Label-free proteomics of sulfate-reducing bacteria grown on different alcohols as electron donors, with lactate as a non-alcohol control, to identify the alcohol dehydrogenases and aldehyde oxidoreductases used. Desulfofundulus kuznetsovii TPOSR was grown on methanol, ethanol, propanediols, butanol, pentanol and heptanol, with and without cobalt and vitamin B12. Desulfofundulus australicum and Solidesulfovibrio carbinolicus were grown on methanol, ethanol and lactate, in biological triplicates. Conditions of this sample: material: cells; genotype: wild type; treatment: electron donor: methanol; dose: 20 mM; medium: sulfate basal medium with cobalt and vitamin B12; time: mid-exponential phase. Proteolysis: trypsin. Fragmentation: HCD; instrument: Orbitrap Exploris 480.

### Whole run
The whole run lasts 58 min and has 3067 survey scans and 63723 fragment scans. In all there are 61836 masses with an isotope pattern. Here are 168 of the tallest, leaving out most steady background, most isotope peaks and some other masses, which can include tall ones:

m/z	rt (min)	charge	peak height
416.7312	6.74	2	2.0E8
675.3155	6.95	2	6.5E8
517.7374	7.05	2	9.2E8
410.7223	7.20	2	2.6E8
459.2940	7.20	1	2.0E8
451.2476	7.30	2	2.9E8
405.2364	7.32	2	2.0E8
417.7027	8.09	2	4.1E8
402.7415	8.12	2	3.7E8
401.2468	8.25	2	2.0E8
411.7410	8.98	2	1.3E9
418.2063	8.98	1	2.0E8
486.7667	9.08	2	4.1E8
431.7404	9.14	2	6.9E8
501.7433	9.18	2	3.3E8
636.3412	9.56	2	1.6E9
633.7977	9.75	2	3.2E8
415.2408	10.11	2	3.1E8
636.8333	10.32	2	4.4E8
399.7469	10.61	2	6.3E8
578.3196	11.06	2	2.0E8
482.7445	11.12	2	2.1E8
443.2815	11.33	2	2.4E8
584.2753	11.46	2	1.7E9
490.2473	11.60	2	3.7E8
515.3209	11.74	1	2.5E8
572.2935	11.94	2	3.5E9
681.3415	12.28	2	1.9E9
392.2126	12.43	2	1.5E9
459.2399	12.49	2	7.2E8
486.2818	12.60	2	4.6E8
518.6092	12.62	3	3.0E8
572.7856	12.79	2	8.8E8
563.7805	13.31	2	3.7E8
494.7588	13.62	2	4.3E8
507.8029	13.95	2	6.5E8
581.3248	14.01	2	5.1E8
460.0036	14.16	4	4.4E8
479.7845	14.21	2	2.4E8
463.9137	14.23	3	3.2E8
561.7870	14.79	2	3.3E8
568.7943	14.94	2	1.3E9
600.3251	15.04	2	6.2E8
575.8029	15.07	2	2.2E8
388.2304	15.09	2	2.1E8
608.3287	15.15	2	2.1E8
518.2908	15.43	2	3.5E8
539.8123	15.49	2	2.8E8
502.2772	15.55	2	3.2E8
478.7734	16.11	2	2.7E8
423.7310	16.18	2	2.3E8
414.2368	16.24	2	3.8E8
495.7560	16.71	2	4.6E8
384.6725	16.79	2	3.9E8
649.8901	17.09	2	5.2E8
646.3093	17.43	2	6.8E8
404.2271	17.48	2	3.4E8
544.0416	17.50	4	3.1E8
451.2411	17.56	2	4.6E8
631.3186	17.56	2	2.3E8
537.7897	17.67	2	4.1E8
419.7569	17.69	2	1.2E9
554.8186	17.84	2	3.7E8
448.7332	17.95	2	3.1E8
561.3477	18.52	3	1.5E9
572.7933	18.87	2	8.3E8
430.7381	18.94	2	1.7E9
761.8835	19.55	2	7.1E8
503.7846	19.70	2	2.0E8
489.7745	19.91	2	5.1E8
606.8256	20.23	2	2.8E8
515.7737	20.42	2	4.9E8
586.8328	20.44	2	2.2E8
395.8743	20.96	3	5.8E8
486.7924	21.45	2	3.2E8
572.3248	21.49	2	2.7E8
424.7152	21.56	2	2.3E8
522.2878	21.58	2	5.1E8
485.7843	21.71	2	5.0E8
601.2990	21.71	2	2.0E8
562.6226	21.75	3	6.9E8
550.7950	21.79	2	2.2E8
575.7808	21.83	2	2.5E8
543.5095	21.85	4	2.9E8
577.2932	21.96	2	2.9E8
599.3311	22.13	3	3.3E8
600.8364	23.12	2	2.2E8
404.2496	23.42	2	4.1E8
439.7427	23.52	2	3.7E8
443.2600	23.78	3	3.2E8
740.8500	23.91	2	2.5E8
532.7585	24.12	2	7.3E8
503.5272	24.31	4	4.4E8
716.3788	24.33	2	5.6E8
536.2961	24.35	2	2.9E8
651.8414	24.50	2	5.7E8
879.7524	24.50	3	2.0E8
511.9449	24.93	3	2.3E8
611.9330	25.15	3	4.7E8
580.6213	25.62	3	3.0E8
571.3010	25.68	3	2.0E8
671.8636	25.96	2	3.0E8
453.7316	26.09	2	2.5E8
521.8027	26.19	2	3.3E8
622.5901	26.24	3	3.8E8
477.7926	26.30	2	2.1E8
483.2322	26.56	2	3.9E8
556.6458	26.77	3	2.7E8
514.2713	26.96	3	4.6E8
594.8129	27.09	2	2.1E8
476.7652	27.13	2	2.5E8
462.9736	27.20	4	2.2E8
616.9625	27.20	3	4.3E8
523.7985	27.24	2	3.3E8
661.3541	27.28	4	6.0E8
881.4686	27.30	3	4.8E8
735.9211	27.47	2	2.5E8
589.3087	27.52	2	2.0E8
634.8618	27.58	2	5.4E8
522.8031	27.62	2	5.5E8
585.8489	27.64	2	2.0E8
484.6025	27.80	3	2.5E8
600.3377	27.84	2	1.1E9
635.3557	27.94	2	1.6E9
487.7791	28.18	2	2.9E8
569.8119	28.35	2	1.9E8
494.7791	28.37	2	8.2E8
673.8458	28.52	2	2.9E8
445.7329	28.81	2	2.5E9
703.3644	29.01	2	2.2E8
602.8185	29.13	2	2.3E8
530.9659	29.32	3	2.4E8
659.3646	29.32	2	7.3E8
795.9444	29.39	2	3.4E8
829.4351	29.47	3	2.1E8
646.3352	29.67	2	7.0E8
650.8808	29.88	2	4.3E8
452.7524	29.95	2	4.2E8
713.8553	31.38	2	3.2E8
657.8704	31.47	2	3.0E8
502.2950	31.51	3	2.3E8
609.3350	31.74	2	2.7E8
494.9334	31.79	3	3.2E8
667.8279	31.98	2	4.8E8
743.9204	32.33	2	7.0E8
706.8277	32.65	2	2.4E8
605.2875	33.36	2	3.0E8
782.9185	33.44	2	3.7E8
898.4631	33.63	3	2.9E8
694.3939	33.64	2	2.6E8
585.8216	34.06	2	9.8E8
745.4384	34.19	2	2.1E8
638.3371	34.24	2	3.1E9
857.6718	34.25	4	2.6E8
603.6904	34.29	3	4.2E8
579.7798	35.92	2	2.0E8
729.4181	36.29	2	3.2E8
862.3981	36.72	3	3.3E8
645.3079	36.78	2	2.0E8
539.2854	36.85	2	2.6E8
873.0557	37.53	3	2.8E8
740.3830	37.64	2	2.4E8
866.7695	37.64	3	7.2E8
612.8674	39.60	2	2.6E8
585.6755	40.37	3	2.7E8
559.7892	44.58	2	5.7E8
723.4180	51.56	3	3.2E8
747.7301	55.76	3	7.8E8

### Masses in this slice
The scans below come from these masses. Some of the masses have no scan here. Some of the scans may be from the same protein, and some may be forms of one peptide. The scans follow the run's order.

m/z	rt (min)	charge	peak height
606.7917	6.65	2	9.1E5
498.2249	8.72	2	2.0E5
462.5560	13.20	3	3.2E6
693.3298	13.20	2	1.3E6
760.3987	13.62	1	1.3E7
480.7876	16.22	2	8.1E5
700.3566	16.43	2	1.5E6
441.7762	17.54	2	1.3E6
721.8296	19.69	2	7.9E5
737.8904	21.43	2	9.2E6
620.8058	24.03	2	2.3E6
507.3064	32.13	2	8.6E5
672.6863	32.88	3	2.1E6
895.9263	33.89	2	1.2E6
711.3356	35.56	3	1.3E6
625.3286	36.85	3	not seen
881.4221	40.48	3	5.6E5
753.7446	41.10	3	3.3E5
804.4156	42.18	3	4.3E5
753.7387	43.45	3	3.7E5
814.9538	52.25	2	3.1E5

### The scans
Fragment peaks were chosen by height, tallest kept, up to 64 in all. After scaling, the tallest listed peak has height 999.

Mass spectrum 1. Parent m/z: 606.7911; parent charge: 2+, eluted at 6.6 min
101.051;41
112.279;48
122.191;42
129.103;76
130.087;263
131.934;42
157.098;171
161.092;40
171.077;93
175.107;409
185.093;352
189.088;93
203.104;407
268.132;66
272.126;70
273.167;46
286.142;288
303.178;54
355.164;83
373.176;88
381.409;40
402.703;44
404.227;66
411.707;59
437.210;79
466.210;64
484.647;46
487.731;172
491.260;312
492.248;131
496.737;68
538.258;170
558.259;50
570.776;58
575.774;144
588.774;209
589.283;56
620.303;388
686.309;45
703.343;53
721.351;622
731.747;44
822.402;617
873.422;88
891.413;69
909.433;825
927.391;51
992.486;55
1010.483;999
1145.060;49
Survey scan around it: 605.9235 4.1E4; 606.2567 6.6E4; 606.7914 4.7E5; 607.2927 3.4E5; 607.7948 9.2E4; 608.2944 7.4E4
What each peak is: internal TS-CO (161.092); internal TS-H2O (171.077); a2 (175.107); b2-H2O (185.093); internal TS (189.088); b2 (203.104); b3-H2O (286.142); y2 (303.178); b4-H2O (373.176); y7-H2O++ (402.703); y3 (404.227); y7++ (411.707); y4 (491.260); y9-H2O++ (496.737); y5 (620.303); y6-H2O (703.343); y6 (721.351); y7 (822.402); y8-H2O (891.413); y8 (909.433); y9 (1010.483)
Best hit: TTTSTTESTQR, probability 99%
Protein: Uncharacterized protein (C3Y92_18340, A0A4P6HSC5, Solidesulfovibrio carbinolicus)

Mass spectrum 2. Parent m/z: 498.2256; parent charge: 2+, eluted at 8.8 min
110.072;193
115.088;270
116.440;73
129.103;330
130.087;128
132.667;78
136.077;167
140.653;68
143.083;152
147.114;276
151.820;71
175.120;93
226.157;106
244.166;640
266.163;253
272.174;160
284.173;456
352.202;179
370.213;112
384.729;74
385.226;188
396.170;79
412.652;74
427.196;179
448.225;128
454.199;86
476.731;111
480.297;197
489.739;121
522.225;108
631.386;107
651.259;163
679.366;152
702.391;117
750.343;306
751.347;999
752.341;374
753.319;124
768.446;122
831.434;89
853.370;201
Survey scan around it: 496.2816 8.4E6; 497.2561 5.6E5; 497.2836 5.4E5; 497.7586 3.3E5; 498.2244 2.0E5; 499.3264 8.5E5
What each peak is: a2 (115.088); y1-H2O (129.103); y1-NH3 (130.087); b2 (143.083); y1 (147.114); y8-NH3++ (454.199); y4 (522.225); y5 (651.259); y7 (853.370)
Best hit: AATTEDMEK, probability 80%; or something unlisted, probability 20%
Protein: Cyclic nucleotide-binding protein (C3Y92_13205, A0A4P6HLU7, Solidesulfovibrio carbinolicus), if the peptide is right

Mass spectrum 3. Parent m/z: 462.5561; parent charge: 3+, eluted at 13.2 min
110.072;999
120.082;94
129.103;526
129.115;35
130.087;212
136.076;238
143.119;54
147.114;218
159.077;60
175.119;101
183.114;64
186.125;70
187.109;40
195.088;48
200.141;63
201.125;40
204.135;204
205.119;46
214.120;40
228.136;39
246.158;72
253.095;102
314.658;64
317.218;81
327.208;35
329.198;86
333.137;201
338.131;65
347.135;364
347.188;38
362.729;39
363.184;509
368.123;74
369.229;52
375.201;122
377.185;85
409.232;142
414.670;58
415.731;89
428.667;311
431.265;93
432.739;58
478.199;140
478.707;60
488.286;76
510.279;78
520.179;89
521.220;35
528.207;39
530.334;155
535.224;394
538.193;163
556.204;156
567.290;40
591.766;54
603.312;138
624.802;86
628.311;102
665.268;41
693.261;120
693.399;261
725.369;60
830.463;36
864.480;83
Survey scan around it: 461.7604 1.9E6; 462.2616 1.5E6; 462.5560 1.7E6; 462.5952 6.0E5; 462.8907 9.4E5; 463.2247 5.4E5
What each peak is: H immonium (110.072); y1-H2O (129.103); y1-NH3 (130.087); Y immonium (136.076); y1 (147.114); y2-H2O (186.125); y2-NH3 (187.109); internal NL-CO (200.141); y2 (204.135); internal VN (214.120); internal NL (228.136); b2 (253.095); y3 (317.218); b6-H2O++ (338.131); b6++ (347.135); b3 (368.123); internal YVN (377.185); y7++ (415.731); b7++ (428.667); y4 (431.265); b8++ (478.199); a5 (528.207); y5 (530.334); b9++ (535.224); b5-H2O (538.193); b5 (556.204); y10++ (567.290); b10++ (591.766); y11++ (624.802); a6 (665.268); b6 (693.261); y6 (693.399); y7 (830.463)
Best hit: HDDSTHYVNLGK, probability 99%
Protein: Uncharacterized protein (C3Y92_15560, A0A4P6HT14, Solidesulfovibrio carbinolicus)

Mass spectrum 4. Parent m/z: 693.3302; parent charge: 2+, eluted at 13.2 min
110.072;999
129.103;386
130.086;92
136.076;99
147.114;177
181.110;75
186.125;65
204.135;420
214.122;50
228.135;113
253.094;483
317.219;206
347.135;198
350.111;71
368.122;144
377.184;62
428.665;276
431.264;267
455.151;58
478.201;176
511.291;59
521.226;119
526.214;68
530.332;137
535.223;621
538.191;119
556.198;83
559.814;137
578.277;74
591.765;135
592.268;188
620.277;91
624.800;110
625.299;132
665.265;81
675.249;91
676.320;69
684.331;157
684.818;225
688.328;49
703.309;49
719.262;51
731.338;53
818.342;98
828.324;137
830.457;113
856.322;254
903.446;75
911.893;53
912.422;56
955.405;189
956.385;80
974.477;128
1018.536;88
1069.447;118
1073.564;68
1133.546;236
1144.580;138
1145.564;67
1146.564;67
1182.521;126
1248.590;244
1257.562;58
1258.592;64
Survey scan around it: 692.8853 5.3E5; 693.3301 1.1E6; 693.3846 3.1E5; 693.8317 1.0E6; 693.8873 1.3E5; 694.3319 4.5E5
The same neutral mass as scan 3, in a different charge state and at about the same time. Recurring here: scan 3's b10++, y1, y2, y3, y4, y5, y7 and y11++.
What each peak is: H immonium (110.072); y1-H2O (129.103); y1-NH3 (130.086); Y immonium (136.076); y1 (147.114); y2-H2O (186.125); y2 (204.135); internal VN (214.122); internal NL (228.135); b2 (253.094); y3 (317.219); b6++ (347.135); b3-H2O (350.111); b3 (368.122); internal YVN (377.184); b7++ (428.665); y4 (431.264); b4 (455.151); b8++ (478.201); b9-H2O++ (526.214); y5 (530.332); b9++ (535.223); b5-H2O (538.191); b5 (556.198); b10++ (591.765); b10++ isotope (592.268); b11++ (620.277); y11++ (624.800); y11++ isotope (625.299); b6-H2O (675.249); p-H2O++ (684.331); p-NH3++ (684.818); y7 (830.457); b7 (856.322); b8 (955.405); y9 (1018.536); b9 (1069.447); b10 (1182.521); y11 (1248.590)
Best hit: HDDSTHYVNLGK, probability 99%
Protein: Uncharacterized protein (C3Y92_15560, A0A4P6HT14, Solidesulfovibrio carbinolicus)

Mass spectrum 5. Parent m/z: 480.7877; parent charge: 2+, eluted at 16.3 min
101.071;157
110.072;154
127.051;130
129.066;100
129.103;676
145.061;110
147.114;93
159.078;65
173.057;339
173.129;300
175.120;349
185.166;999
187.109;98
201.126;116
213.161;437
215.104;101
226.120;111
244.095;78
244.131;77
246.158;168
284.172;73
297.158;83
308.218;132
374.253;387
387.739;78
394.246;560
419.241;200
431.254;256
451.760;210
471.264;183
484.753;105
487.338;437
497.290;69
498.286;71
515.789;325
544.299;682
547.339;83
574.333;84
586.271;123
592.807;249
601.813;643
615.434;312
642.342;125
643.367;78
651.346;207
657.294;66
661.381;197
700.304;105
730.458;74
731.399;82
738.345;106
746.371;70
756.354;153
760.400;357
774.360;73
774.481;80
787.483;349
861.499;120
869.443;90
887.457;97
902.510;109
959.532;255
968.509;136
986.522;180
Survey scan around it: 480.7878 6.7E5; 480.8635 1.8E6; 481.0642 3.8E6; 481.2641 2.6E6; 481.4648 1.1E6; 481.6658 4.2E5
What each peak is: y1 (175.120); b2 (187.109); y6++ (387.739); y3 (419.241); y7++ (431.254); y4 (547.339); y5 (661.381); y7 (861.499)
Best hit: VSLNKPFR, probability 90%
Protein: Cyclic nucleotide-binding protein (C3Y92_13205, A0A4P6HLU7, Solidesulfovibrio carbinolicus)

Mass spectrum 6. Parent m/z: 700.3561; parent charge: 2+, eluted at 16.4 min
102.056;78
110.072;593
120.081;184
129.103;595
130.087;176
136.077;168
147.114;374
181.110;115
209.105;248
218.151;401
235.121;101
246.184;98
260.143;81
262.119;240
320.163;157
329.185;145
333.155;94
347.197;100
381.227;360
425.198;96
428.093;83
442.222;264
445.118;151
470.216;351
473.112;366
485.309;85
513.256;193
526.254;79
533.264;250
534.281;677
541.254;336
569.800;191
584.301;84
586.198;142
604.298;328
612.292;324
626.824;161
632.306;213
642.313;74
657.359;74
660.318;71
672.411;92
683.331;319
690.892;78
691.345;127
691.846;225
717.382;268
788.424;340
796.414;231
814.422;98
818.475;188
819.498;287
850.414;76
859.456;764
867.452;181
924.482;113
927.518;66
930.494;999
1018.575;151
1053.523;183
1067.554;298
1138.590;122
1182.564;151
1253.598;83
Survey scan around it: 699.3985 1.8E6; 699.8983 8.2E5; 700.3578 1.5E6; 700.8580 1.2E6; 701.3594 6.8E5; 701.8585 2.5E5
What each peak is: E immonium (102.056); H immonium (110.072); F immonium (120.081); y1-H2O (129.103); y1-NH3 (130.087); y1 (147.114); internal AH-CO (181.110); internal AH (209.105); y2 (218.151); b2 (262.119); y3-H2O (329.185); b3 (333.155); y3 (347.197); a4 (442.222); b4 (470.216); a5 (513.256); y5 (533.264); y11++ (534.281); b5 (541.254); y12++ (569.800); a6 (584.301); y6 (604.298); b6 (612.292); y13++ (626.824); b7 (683.331); p-H2O++ (691.345); p-NH3++ (691.846); y7 (717.382); y8 (788.424); b8 (796.414); y9 (859.456); b9 (867.452); b10 (924.482); y10 (930.494); b11 (1053.523); y11 (1067.554); y12 (1138.590); b12 (1182.564); b13 (1253.598)
Best hit: FNAHAAALAGEEAK, probability 99%
Protein: Uncharacterized protein (C3Y92_18340, A0A4P6HSC5, Solidesulfovibrio carbinolicus)

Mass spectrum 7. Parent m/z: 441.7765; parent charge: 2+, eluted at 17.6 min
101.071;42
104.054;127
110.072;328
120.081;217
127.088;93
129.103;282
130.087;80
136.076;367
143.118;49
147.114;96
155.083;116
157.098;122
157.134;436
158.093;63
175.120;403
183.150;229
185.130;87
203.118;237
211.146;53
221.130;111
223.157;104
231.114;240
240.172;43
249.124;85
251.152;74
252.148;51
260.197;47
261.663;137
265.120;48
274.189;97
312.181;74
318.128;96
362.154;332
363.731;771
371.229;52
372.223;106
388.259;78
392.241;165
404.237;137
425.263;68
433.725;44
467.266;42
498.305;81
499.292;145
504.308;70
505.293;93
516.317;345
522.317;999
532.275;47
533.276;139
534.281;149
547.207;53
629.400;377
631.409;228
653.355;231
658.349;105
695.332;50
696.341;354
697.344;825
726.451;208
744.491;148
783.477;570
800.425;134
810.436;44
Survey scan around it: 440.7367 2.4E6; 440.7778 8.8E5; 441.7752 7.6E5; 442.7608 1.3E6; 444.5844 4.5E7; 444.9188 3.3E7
What each peak is: Q immonium (101.071); a2 (129.103); y1-NH3 (130.087); y1 (147.114); b2 (157.098); y2 (260.197); y6++ (363.731); y3-NH3 (371.229); y3 (388.259); y7++ (392.241); internal PIQQ (467.266); y4-H2O (498.305); y4-NH3 (499.292); y4 (516.317); y5 (629.400); y6 (726.451); y7 (783.477)
Best hit: VGPIQQLK, probability 99%
Protein: Cyclic nucleotide-binding protein (C3Y92_13205, A0A4P6HLU7, Solidesulfovibrio carbinolicus)

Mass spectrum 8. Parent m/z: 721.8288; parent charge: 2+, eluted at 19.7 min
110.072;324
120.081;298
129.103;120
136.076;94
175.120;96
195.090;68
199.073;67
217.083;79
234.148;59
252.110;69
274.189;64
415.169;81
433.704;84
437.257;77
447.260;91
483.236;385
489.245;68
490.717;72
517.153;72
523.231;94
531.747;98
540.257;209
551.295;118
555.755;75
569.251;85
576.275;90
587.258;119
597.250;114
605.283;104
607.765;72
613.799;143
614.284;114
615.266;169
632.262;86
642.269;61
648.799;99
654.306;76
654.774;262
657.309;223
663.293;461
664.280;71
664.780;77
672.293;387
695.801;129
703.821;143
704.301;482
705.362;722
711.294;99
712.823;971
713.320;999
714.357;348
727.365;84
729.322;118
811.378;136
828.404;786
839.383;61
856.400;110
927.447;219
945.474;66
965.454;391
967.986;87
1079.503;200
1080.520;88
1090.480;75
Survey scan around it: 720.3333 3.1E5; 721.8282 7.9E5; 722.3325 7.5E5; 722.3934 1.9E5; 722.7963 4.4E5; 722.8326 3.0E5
What each peak is: H immonium (110.072); F immonium (120.081); Y immonium (136.076); b2-H2O (199.073); b2 (217.083); internal NH (252.110); y2 (274.189); y3 (437.257); y7++ (483.236); y8-NH3++ (531.747); y8++ (540.257); y4 (551.295); a5 (587.258); b5-H2O (597.250); y9-NH3++ (605.283); y9++ (613.799); b5 (615.266); y10-NH3++ (648.799); b10-NH3++ (654.774); y10++ (657.309); b10++ (663.293); b6-H2O (711.294); p-H2O++ (712.823); p-NH3++ (713.320); y5 (714.357); y6-NH3 (811.378); y6 (828.404); y7 (965.454); y8 (1079.503)
Best hit: ESFNHNYNYRV, probability 99%
Protein: Uncharacterized protein (C3Y92_18340, A0A4P6HSC5, Solidesulfovibrio carbinolicus)

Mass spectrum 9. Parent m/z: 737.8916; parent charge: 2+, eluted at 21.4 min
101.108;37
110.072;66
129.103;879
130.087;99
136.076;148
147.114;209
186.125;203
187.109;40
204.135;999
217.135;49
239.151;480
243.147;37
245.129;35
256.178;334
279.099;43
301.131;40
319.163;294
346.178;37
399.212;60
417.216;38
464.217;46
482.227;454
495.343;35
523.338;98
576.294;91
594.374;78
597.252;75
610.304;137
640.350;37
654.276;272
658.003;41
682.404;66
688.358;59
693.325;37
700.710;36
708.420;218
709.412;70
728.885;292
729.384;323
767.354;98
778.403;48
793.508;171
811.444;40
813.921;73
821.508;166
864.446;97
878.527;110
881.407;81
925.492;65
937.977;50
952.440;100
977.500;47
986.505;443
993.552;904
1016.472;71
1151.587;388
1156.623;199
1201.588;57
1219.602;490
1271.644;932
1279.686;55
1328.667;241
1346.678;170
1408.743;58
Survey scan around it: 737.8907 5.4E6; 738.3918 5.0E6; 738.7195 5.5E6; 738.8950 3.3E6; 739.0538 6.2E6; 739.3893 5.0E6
What each peak is: K immonium (101.108); y1-H2O (129.103); y1-NH3 (130.087); Y immonium (136.076); y1 (147.114); y2-H2O (186.125); y2-NH3 (187.109); y2 (204.135); b2-NH3 (239.151); b2 (256.178); internal DY (279.099); y3 (319.163); y4-H2O (464.217); y4 (482.227); a5 (495.343); b5 (523.338); b6 (594.374); y5 (597.252); y12++ (610.304); y6 (654.276); y13++ (688.358); b7 (708.420); p-H2O++ (728.885); p-H2O++ isotope (729.384); y7 (767.354); a8 (793.508); b8 (821.508); b9 (878.527); y8 (881.407); y9 (952.440); b10 (993.552); b11 (1156.623); y12-H2O (1201.588); y12 (1219.602); b12 (1271.644); b13 (1328.667)
Best hit: VRPGIANIGDYDGK, probability 99%
Protein: NAD(P)/FAD-dependent oxidoreductase (C3Y92_08110, A0A4P6HKX8, Solidesulfovibrio carbinolicus)
Another precursor seems to contribute: GGKPFTAFEKPENEGLIHSR, 3+, precursor 738.72. Ions: b3 (243.147); y3 (399.212); y6 (682.404); y7 (811.444); y8 (925.492); y10 (1151.587); y11 (1279.686)

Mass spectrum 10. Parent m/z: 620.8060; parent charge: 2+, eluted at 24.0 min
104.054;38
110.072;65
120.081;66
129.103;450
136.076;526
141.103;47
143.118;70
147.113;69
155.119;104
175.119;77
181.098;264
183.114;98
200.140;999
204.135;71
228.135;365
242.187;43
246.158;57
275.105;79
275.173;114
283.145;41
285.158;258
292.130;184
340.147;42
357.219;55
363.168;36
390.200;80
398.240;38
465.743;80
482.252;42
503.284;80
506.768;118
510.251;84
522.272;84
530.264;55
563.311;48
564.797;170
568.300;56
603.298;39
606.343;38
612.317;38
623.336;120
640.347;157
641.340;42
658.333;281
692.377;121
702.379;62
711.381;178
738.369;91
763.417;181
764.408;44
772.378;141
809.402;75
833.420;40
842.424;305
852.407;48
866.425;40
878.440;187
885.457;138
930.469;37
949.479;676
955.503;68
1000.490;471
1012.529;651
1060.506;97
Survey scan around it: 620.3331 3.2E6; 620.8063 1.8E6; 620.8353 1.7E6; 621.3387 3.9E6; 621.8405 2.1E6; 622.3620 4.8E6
What each peak is: F immonium (120.081); Y immonium (136.076); y1 (175.119); y2 (246.158); b2-NH3 (275.105); b2 (292.130); b3 (363.168); y4 (522.272); y10-H2O++ (530.264); y6 (692.377); y7 (763.417); y8 (878.440); y9 (949.479); y10-NH3 (1060.506)
Best hit: YQADAAVFEAR, probability 99%
Protein: Uncharacterized protein (C3Y92_18340, A0A4P6HSC5, Solidesulfovibrio carbinolicus)
Another precursor seems to contribute: NIGIMAHIDAGK, 2+, precursor 620.33. Ions: y1 (147.113); y2 (204.135); b2 (228.135); y3 (275.173); b3 (285.158); y4 (390.200); b4 (398.240); y5 (503.284); y6 (640.347); y7 (711.381); y8 (842.424); y9 (955.503); y10 (1012.529)

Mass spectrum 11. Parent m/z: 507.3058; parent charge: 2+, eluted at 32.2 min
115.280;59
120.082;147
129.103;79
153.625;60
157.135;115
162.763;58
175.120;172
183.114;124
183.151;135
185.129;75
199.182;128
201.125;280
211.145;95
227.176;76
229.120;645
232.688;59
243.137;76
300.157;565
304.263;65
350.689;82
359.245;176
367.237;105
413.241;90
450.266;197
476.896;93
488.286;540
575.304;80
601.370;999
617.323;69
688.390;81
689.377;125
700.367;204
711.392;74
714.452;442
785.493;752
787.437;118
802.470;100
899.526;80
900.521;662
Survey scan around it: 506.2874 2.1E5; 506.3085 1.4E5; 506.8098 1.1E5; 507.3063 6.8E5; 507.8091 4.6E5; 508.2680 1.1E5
What each peak is: internal AL-CO (157.135); y1 (175.120); internal AL (185.129); internal LL-CO (199.182); a2 (201.125); internal LL (227.176); b2 (229.120); internal LE (243.137); b3 (300.157); y3 (359.245); b4 (413.241); y4 (488.286); y5 (601.370); y6 (714.452); y7 (785.493); y8 (900.521)
Best hit: LDALLEIAR, probability 99%
Protein: Ribonucleoside triphosphate reductase (C3Y92_01000, A0A4P6HQ04, Solidesulfovibrio carbinolicus)

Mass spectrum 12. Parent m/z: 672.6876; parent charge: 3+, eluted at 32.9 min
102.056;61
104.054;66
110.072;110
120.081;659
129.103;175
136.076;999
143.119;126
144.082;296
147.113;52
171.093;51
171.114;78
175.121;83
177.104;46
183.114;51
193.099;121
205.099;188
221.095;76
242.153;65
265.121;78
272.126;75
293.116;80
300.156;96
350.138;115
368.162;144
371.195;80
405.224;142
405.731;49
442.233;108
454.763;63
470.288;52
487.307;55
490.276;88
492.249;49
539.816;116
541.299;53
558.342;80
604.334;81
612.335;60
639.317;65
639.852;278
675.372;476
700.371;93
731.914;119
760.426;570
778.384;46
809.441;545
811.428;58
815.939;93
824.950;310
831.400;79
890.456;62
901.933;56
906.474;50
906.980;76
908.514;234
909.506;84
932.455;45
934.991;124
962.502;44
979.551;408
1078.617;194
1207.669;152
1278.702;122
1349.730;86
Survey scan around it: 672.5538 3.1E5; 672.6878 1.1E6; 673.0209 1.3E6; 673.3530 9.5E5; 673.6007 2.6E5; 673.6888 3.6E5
What each peak is: E immonium (102.056); H immonium (110.072); F immonium (120.081); Y immonium (136.076); internal GL-CO (143.119); internal GL (171.114); y1 (175.121); a2 (177.104); internal GY-CO (193.099); b2 (205.099); internal GY (221.095); internal QL (242.153); internal YE-CO (265.121); internal AAE (272.126); internal YE (293.116); internal EGL (300.156); internal GYE (350.138); b3 (368.162); internal EGLA (371.195); y7++ (405.224); y8++ (454.763); y4 (487.307); y9++ (490.276); y10++ (539.816); y5 (558.342); y11++ (604.334); y12++ (639.852); y13++ (675.372); y14++ (731.914); y15++ (760.426); y7 (809.441); y16-H2O++ (815.939); y16++ (824.950); y17++ (906.474); y17++ isotope (906.980); y8 (908.514); y18++ (934.991); y9 (979.551); y10 (1078.617); y11 (1207.669); y12 (1278.702); y13 (1349.730)
Best hit: FGYEGLAAEVAVHNAQLAR, probability 99%
Protein: Uncharacterized protein (C3Y92_18340, A0A4P6HSC5, Solidesulfovibrio carbinolicus)

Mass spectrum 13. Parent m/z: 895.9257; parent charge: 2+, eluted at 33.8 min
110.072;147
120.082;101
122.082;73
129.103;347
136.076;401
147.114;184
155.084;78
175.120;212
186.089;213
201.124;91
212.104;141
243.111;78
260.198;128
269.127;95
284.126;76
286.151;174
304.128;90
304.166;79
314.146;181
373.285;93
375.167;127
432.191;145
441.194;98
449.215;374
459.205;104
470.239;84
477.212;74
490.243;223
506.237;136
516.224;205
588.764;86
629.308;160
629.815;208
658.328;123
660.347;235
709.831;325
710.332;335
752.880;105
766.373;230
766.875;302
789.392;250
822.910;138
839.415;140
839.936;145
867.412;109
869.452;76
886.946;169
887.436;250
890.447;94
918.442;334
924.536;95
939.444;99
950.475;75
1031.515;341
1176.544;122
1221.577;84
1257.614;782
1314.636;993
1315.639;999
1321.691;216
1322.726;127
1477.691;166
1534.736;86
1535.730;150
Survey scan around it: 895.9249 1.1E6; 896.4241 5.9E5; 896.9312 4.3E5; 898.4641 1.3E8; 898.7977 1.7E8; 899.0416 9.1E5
What each peak is: Y immonium (136.076); internal GP (155.084); y1 (175.120); b3 (186.089); internal GGAG (243.111); internal GPE (284.126); y2-H2O (286.151); y2 (304.166); b5 (314.146); internal GYGP (375.167); a6 (449.215); b6-H2O (459.205); b6 (477.212); y3 (490.243); b7-H2O (516.224); y10++ (629.308); y10++ isotope (629.815); y5 (660.347); y6 (789.392); y7 (918.442); y8 (1031.515); y10 (1257.614); y11 (1314.636); y11 isotope (1315.639); y12 (1477.691); y13 (1534.736); y13 isotope (1535.730)
Best hit: AGGAGYGPELEEGLWER, probability 99%
Protein: Uncharacterized protein (C3Y92_18340, A0A4P6HSC5, Solidesulfovibrio carbinolicus)

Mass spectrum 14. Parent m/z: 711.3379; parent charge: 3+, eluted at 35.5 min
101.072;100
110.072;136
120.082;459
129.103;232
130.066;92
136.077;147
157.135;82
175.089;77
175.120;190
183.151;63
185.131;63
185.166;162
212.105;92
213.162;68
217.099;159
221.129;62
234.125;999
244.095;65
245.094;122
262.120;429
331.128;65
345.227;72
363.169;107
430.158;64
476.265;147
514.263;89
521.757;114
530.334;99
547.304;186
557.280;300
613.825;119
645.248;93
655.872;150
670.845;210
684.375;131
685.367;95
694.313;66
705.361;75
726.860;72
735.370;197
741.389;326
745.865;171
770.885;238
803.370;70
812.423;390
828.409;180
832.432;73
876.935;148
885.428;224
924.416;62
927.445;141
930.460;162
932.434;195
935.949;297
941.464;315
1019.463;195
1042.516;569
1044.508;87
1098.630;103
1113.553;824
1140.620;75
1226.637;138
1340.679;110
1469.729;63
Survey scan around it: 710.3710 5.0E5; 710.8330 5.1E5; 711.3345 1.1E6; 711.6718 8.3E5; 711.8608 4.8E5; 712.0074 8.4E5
What each peak is: H immonium (110.072); F immonium (120.082); internal IA-CO (157.135); y1 (175.120); internal IA (185.131); a2 (234.125); internal EN (244.095); b2-NH3 (245.094); b2 (262.120); internal TND (331.128); y3 (345.227); b3 (363.169); internal NDAE (430.158); y4 (476.265); y10++ (521.757); y5 (547.304); y11++ (557.280); y12++ (613.825); y13++ (670.845); y6 (684.375); y14-NH3++ (726.860); y14++ (735.370); y7 (741.389); y15++ (770.885); y8 (812.423); y16++ (828.409); y17++ (885.428); y18-NH3++ (927.445); y18++ (935.949); y9 (941.464); b9 (1019.463); y10 (1042.516); y11 (1113.553); y12 (1226.637); y13 (1340.679); y14 (1469.729)
Best hit: NFTNDAENIATEAGHAMAVR, probability 99%
Protein: Ribonucleoside triphosphate reductase (C3Y92_01000, A0A4P6HQ04, Solidesulfovibrio carbinolicus)

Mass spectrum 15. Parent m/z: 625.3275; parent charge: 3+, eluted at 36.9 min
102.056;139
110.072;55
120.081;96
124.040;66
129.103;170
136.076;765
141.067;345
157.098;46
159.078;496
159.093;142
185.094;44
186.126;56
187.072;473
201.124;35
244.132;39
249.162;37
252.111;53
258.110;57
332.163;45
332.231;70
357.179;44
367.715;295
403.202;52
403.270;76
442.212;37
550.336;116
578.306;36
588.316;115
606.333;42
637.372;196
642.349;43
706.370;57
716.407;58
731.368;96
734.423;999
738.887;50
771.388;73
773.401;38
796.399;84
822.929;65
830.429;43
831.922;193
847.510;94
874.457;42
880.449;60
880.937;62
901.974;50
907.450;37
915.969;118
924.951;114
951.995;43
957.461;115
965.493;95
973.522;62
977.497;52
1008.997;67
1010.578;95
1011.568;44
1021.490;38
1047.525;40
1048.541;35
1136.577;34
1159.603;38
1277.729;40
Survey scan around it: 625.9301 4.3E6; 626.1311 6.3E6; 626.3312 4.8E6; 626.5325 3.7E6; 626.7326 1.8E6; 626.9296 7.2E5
What each peak is: E immonium (102.056); H immonium (110.072); F immonium (120.081); b3 (357.179); y3-NH3 (442.212); y6 (731.368); y7 (830.429); b8-NH3 (880.449); y15++ (880.937); y8 (977.497); y9 (1048.541)
Best hit: IQDIVEQAFVSANHFR, probability 90%
Protein: Ribonucleoside triphosphate reductase (C3Y92_01000, A0A4P6HQ04, Solidesulfovibrio carbinolicus)
Another precursor seems to contribute: GEADVDKLEWGALNVHNPAVYLPSFAGKK, 5+, precursor 625.93. Ions: b2 (187.072); b3 (258.110); y3 (332.231); y4 (403.270); y5 (550.336); y6 (637.372); y7 (734.423); y8 (847.510); b9 (957.461); y9 (1010.578); y12 (1277.729)

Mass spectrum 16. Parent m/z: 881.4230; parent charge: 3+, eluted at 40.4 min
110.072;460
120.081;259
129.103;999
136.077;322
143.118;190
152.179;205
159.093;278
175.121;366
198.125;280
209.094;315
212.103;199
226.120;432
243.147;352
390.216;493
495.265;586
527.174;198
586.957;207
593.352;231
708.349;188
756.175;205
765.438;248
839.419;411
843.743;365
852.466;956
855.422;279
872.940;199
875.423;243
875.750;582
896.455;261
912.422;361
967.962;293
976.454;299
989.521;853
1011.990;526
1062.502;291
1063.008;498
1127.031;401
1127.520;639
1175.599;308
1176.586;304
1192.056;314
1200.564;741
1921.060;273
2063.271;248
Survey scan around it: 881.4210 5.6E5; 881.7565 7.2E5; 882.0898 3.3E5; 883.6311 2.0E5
What each peak is: H immonium (110.072); F immonium (120.081); Y immonium (136.077); W immonium (159.093); y1 (175.121); b2-NH3 (226.120); b2 (243.147); b3 (390.216); y9++ (495.265); y5 (593.352); y7 (765.438); y8 (852.466); y15++ (855.422); p-H2O+++ (875.423); p-NH3+++ (875.750); y16++ (912.422); y17-NH3++ (967.962); y17++ (976.454); y9 (989.521); y18++ (1011.990); y19++ (1062.502); y19++ isotope (1063.008); y20++ (1127.031); y10 (1175.599); y21-NH3++ (1192.056); y21++ (1200.564)
Best hit: NKFETAQNYANDAWHSATSFLAR, probability 99%
Protein: Uncharacterized protein (C3Y92_18340, A0A4P6HSC5, Solidesulfovibrio carbinolicus)

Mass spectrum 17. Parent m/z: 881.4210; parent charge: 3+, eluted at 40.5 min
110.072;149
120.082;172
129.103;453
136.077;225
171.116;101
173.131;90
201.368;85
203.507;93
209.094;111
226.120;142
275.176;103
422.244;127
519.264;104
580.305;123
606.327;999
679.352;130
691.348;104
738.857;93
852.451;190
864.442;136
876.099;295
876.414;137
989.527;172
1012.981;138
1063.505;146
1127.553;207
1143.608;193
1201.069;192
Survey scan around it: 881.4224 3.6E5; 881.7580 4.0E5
What each peak is: H immonium (110.072); F immonium (120.082); Y immonium (136.077); b2-NH3 (226.120); b4 (519.264); b6 (691.348); y8 (852.451); y9 (989.527)
Best hit: NKFETAQNYANDAWHSATSFLAR, probability 60%; or something unlisted, probability 40%
Protein: Uncharacterized protein (C3Y92_18340, A0A4P6HSC5, Solidesulfovibrio carbinolicus), if the peptide is right

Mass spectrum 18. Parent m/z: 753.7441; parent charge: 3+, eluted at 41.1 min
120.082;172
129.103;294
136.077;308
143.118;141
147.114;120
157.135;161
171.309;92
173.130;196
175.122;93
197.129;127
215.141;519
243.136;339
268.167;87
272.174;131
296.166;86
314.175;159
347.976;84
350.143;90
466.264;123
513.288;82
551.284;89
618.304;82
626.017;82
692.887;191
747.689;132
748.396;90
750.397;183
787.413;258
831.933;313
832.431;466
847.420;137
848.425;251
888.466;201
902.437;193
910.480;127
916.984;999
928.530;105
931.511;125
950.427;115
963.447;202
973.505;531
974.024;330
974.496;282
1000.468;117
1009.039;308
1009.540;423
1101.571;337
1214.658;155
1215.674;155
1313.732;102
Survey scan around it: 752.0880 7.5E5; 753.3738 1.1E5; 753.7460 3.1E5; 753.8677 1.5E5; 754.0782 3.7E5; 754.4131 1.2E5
What each peak is: Y immonium (136.077); y1 (175.122); a2 (215.141); b2 (243.136); b3-H2O (296.166); b3 (314.175); b5-H2O (466.264); y4-H2O (513.288); y10++ (551.284); y13++ (692.887); y14++ (750.397); y7 (787.413); y15++ (831.933); y15++ isotope (832.431); y16++ (888.466); y8 (902.437); y17++ (916.984); y19++ (1009.039); y19++ isotope (1009.540); y10 (1101.571); y11 (1214.658); y12 (1313.732)
Best hit: ELALGLYDAVLKADGAQNELR, probability 99%
Protein: Uncharacterized protein (C3Y92_18340, A0A4P6HSC5, Solidesulfovibrio carbinolicus)

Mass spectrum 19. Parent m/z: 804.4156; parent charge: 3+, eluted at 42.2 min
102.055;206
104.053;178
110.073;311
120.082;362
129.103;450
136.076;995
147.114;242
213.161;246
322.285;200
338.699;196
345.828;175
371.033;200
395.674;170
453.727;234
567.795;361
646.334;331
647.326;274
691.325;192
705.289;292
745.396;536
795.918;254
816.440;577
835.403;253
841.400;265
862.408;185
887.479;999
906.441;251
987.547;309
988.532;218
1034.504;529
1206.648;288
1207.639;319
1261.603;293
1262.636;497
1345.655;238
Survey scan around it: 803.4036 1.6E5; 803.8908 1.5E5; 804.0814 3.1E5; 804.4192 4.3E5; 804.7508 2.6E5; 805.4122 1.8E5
What each peak is: E immonium (102.055); Y immonium (136.076); b8++ (453.727); y6 (646.334); y7 (745.396); y8 (816.440); b7 (835.403); y9 (887.479); b8 (906.441); b9 (1034.504)
Best hit: DRLSAYEAQVAGYVAAVNANTAR at M+1, probability 90%
Protein: Uncharacterized protein (C3Y92_18340, A0A4P6HSC5, Solidesulfovibrio carbinolicus)

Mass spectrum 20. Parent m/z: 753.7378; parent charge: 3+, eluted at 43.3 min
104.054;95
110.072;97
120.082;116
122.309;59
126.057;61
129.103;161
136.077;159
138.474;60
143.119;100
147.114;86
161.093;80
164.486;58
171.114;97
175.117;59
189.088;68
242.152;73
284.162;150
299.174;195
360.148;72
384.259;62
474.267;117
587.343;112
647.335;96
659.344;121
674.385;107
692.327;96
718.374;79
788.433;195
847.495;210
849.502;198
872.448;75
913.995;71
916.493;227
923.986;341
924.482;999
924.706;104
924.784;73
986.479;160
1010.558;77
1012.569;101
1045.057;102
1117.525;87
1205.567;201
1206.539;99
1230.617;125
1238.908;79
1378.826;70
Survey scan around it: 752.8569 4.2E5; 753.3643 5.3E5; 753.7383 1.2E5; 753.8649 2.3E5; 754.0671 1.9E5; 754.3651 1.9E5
What each peak is: M immonium (104.054); y1 (175.117); y4 (474.267); y5 (587.343); y6 (674.385); y7 (788.433); y8 (916.493); b10 (986.479); b11 (1117.525); b12 (1230.617)
Best hit: AAEASIKEADMLLQNSLGELR, probability 90%
Protein: Uncharacterized protein (C3Y92_18340, A0A4P6HSC5, Solidesulfovibrio carbinolicus)

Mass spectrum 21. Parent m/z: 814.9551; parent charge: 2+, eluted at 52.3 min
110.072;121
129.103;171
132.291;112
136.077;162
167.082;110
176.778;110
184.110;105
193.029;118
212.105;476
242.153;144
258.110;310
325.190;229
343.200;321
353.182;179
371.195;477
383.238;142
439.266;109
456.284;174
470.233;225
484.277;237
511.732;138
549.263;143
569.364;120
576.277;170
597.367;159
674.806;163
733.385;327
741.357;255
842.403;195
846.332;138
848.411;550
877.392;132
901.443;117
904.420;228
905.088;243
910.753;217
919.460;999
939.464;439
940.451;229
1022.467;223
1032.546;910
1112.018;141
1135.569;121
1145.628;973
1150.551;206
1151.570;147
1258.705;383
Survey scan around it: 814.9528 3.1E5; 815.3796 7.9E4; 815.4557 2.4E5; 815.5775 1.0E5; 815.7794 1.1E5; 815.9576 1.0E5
What each peak is: internal AGL (242.153); b3 (258.110); a4 (343.200); b4-H2O (353.182); b4 (371.195); a5 (456.284); b5 (484.277); y5 (549.263); b6 (597.367); y7 (733.385); y8 (848.411); y9-H2O (901.443); y9 (919.460); y10 (1032.546); y11 (1145.628); y12 (1258.705)
Best hit: EAGLILLADAIEASSR, probability 99%
Protein: Cyclic nucleotide-binding protein (C3Y92_13205, A0A4P6HLU7, Solidesulfovibrio carbinolicus)

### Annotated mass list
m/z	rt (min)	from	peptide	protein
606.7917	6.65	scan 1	TTTSTTESTQR	Uncharacterized protein (A0A4P6HSC5)
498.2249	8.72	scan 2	AATTEDMEK (uncertain)	Cyclic nucleotide-binding protein (A0A4P6HLU7), if the peptide is right
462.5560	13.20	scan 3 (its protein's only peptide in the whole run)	HDDSTHYVNLGK	Uncharacterized protein (A0A4P6HT14) (rests on one peptide)
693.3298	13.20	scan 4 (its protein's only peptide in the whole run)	HDDSTHYVNLGK	Uncharacterized protein (A0A4P6HT14) (rests on one peptide)
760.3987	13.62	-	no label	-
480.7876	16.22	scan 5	VSLNKPFR	Cyclic nucleotide-binding protein (A0A4P6HLU7)
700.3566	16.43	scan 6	FNAHAAALAGEEAK	Uncharacterized protein (A0A4P6HSC5)
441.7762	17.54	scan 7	VGPIQQLK	Cyclic nucleotide-binding protein (A0A4P6HLU7)
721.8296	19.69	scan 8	ESFNHNYNYRV	Uncharacterized protein (A0A4P6HSC5)
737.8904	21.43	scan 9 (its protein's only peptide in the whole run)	VRPGIANIGDYDGK	NAD(P)/FAD-dependent oxidoreductase (A0A4P6HKX8) (rests on one peptide)
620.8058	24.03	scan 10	YQADAAVFEAR	Uncharacterized protein (A0A4P6HSC5)
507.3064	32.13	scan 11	LDALLEIAR	Ribonucleoside triphosphate reductase (A0A4P6HQ04)
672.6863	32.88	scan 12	FGYEGLAAEVAVHNAQLAR	Uncharacterized protein (A0A4P6HSC5)
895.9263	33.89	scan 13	AGGAGYGPELEEGLWER	Uncharacterized protein (A0A4P6HSC5)
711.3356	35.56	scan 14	NFTNDAENIATEAGHAMAVR	Ribonucleoside triphosphate reductase (A0A4P6HQ04)
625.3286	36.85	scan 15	IQDIVEQAFVSANHFR	Ribonucleoside triphosphate reductase (A0A4P6HQ04)
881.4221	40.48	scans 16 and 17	NKFETAQNYANDAWHSATSFLAR	Uncharacterized protein (A0A4P6HSC5)
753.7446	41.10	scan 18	ELALGLYDAVLKADGAQNELR	Uncharacterized protein (A0A4P6HSC5)
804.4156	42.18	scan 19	DRLSAYEAQVAGYVAAVNANTAR at M+1	Uncharacterized protein (A0A4P6HSC5)
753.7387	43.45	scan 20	AAEASIKEADMLLQNSLGELR	Uncharacterized protein (A0A4P6HSC5)
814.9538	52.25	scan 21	EAGLILLADAIEASSR	Cyclic nucleotide-binding protein (A0A4P6HLU7)

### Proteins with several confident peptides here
- Scans 1, 6, 8, 10, 12, 13, 16, 18, 19 and 20: 10 peptides of Uncharacterized protein (C3Y92_18340, A0A4P6HSC5, Solidesulfovibrio carbinolicus). These scans cover residues 13-35, 201-217, 318-347, 409-445, 511-531, 545-565, 605-615 and 629-639 of its 639 residues. Scan 17 may belong here too.
- Scans 5, 7 and 21: 3 peptides of Cyclic nucleotide-binding protein (C3Y92_13205, A0A4P6HLU7, Solidesulfovibrio carbinolicus). These scans cover residues 227-234, 289-296 and 669-684 of its 771 residues. Scan 2 may belong here too.
- Scans 11, 14 and 15: 3 peptides of Ribonucleoside triphosphate reductase (C3Y92_01000, A0A4P6HQ04, Solidesulfovibrio carbinolicus). These scans cover residues 97-112, 465-473 and 520-539 of its 729 residues.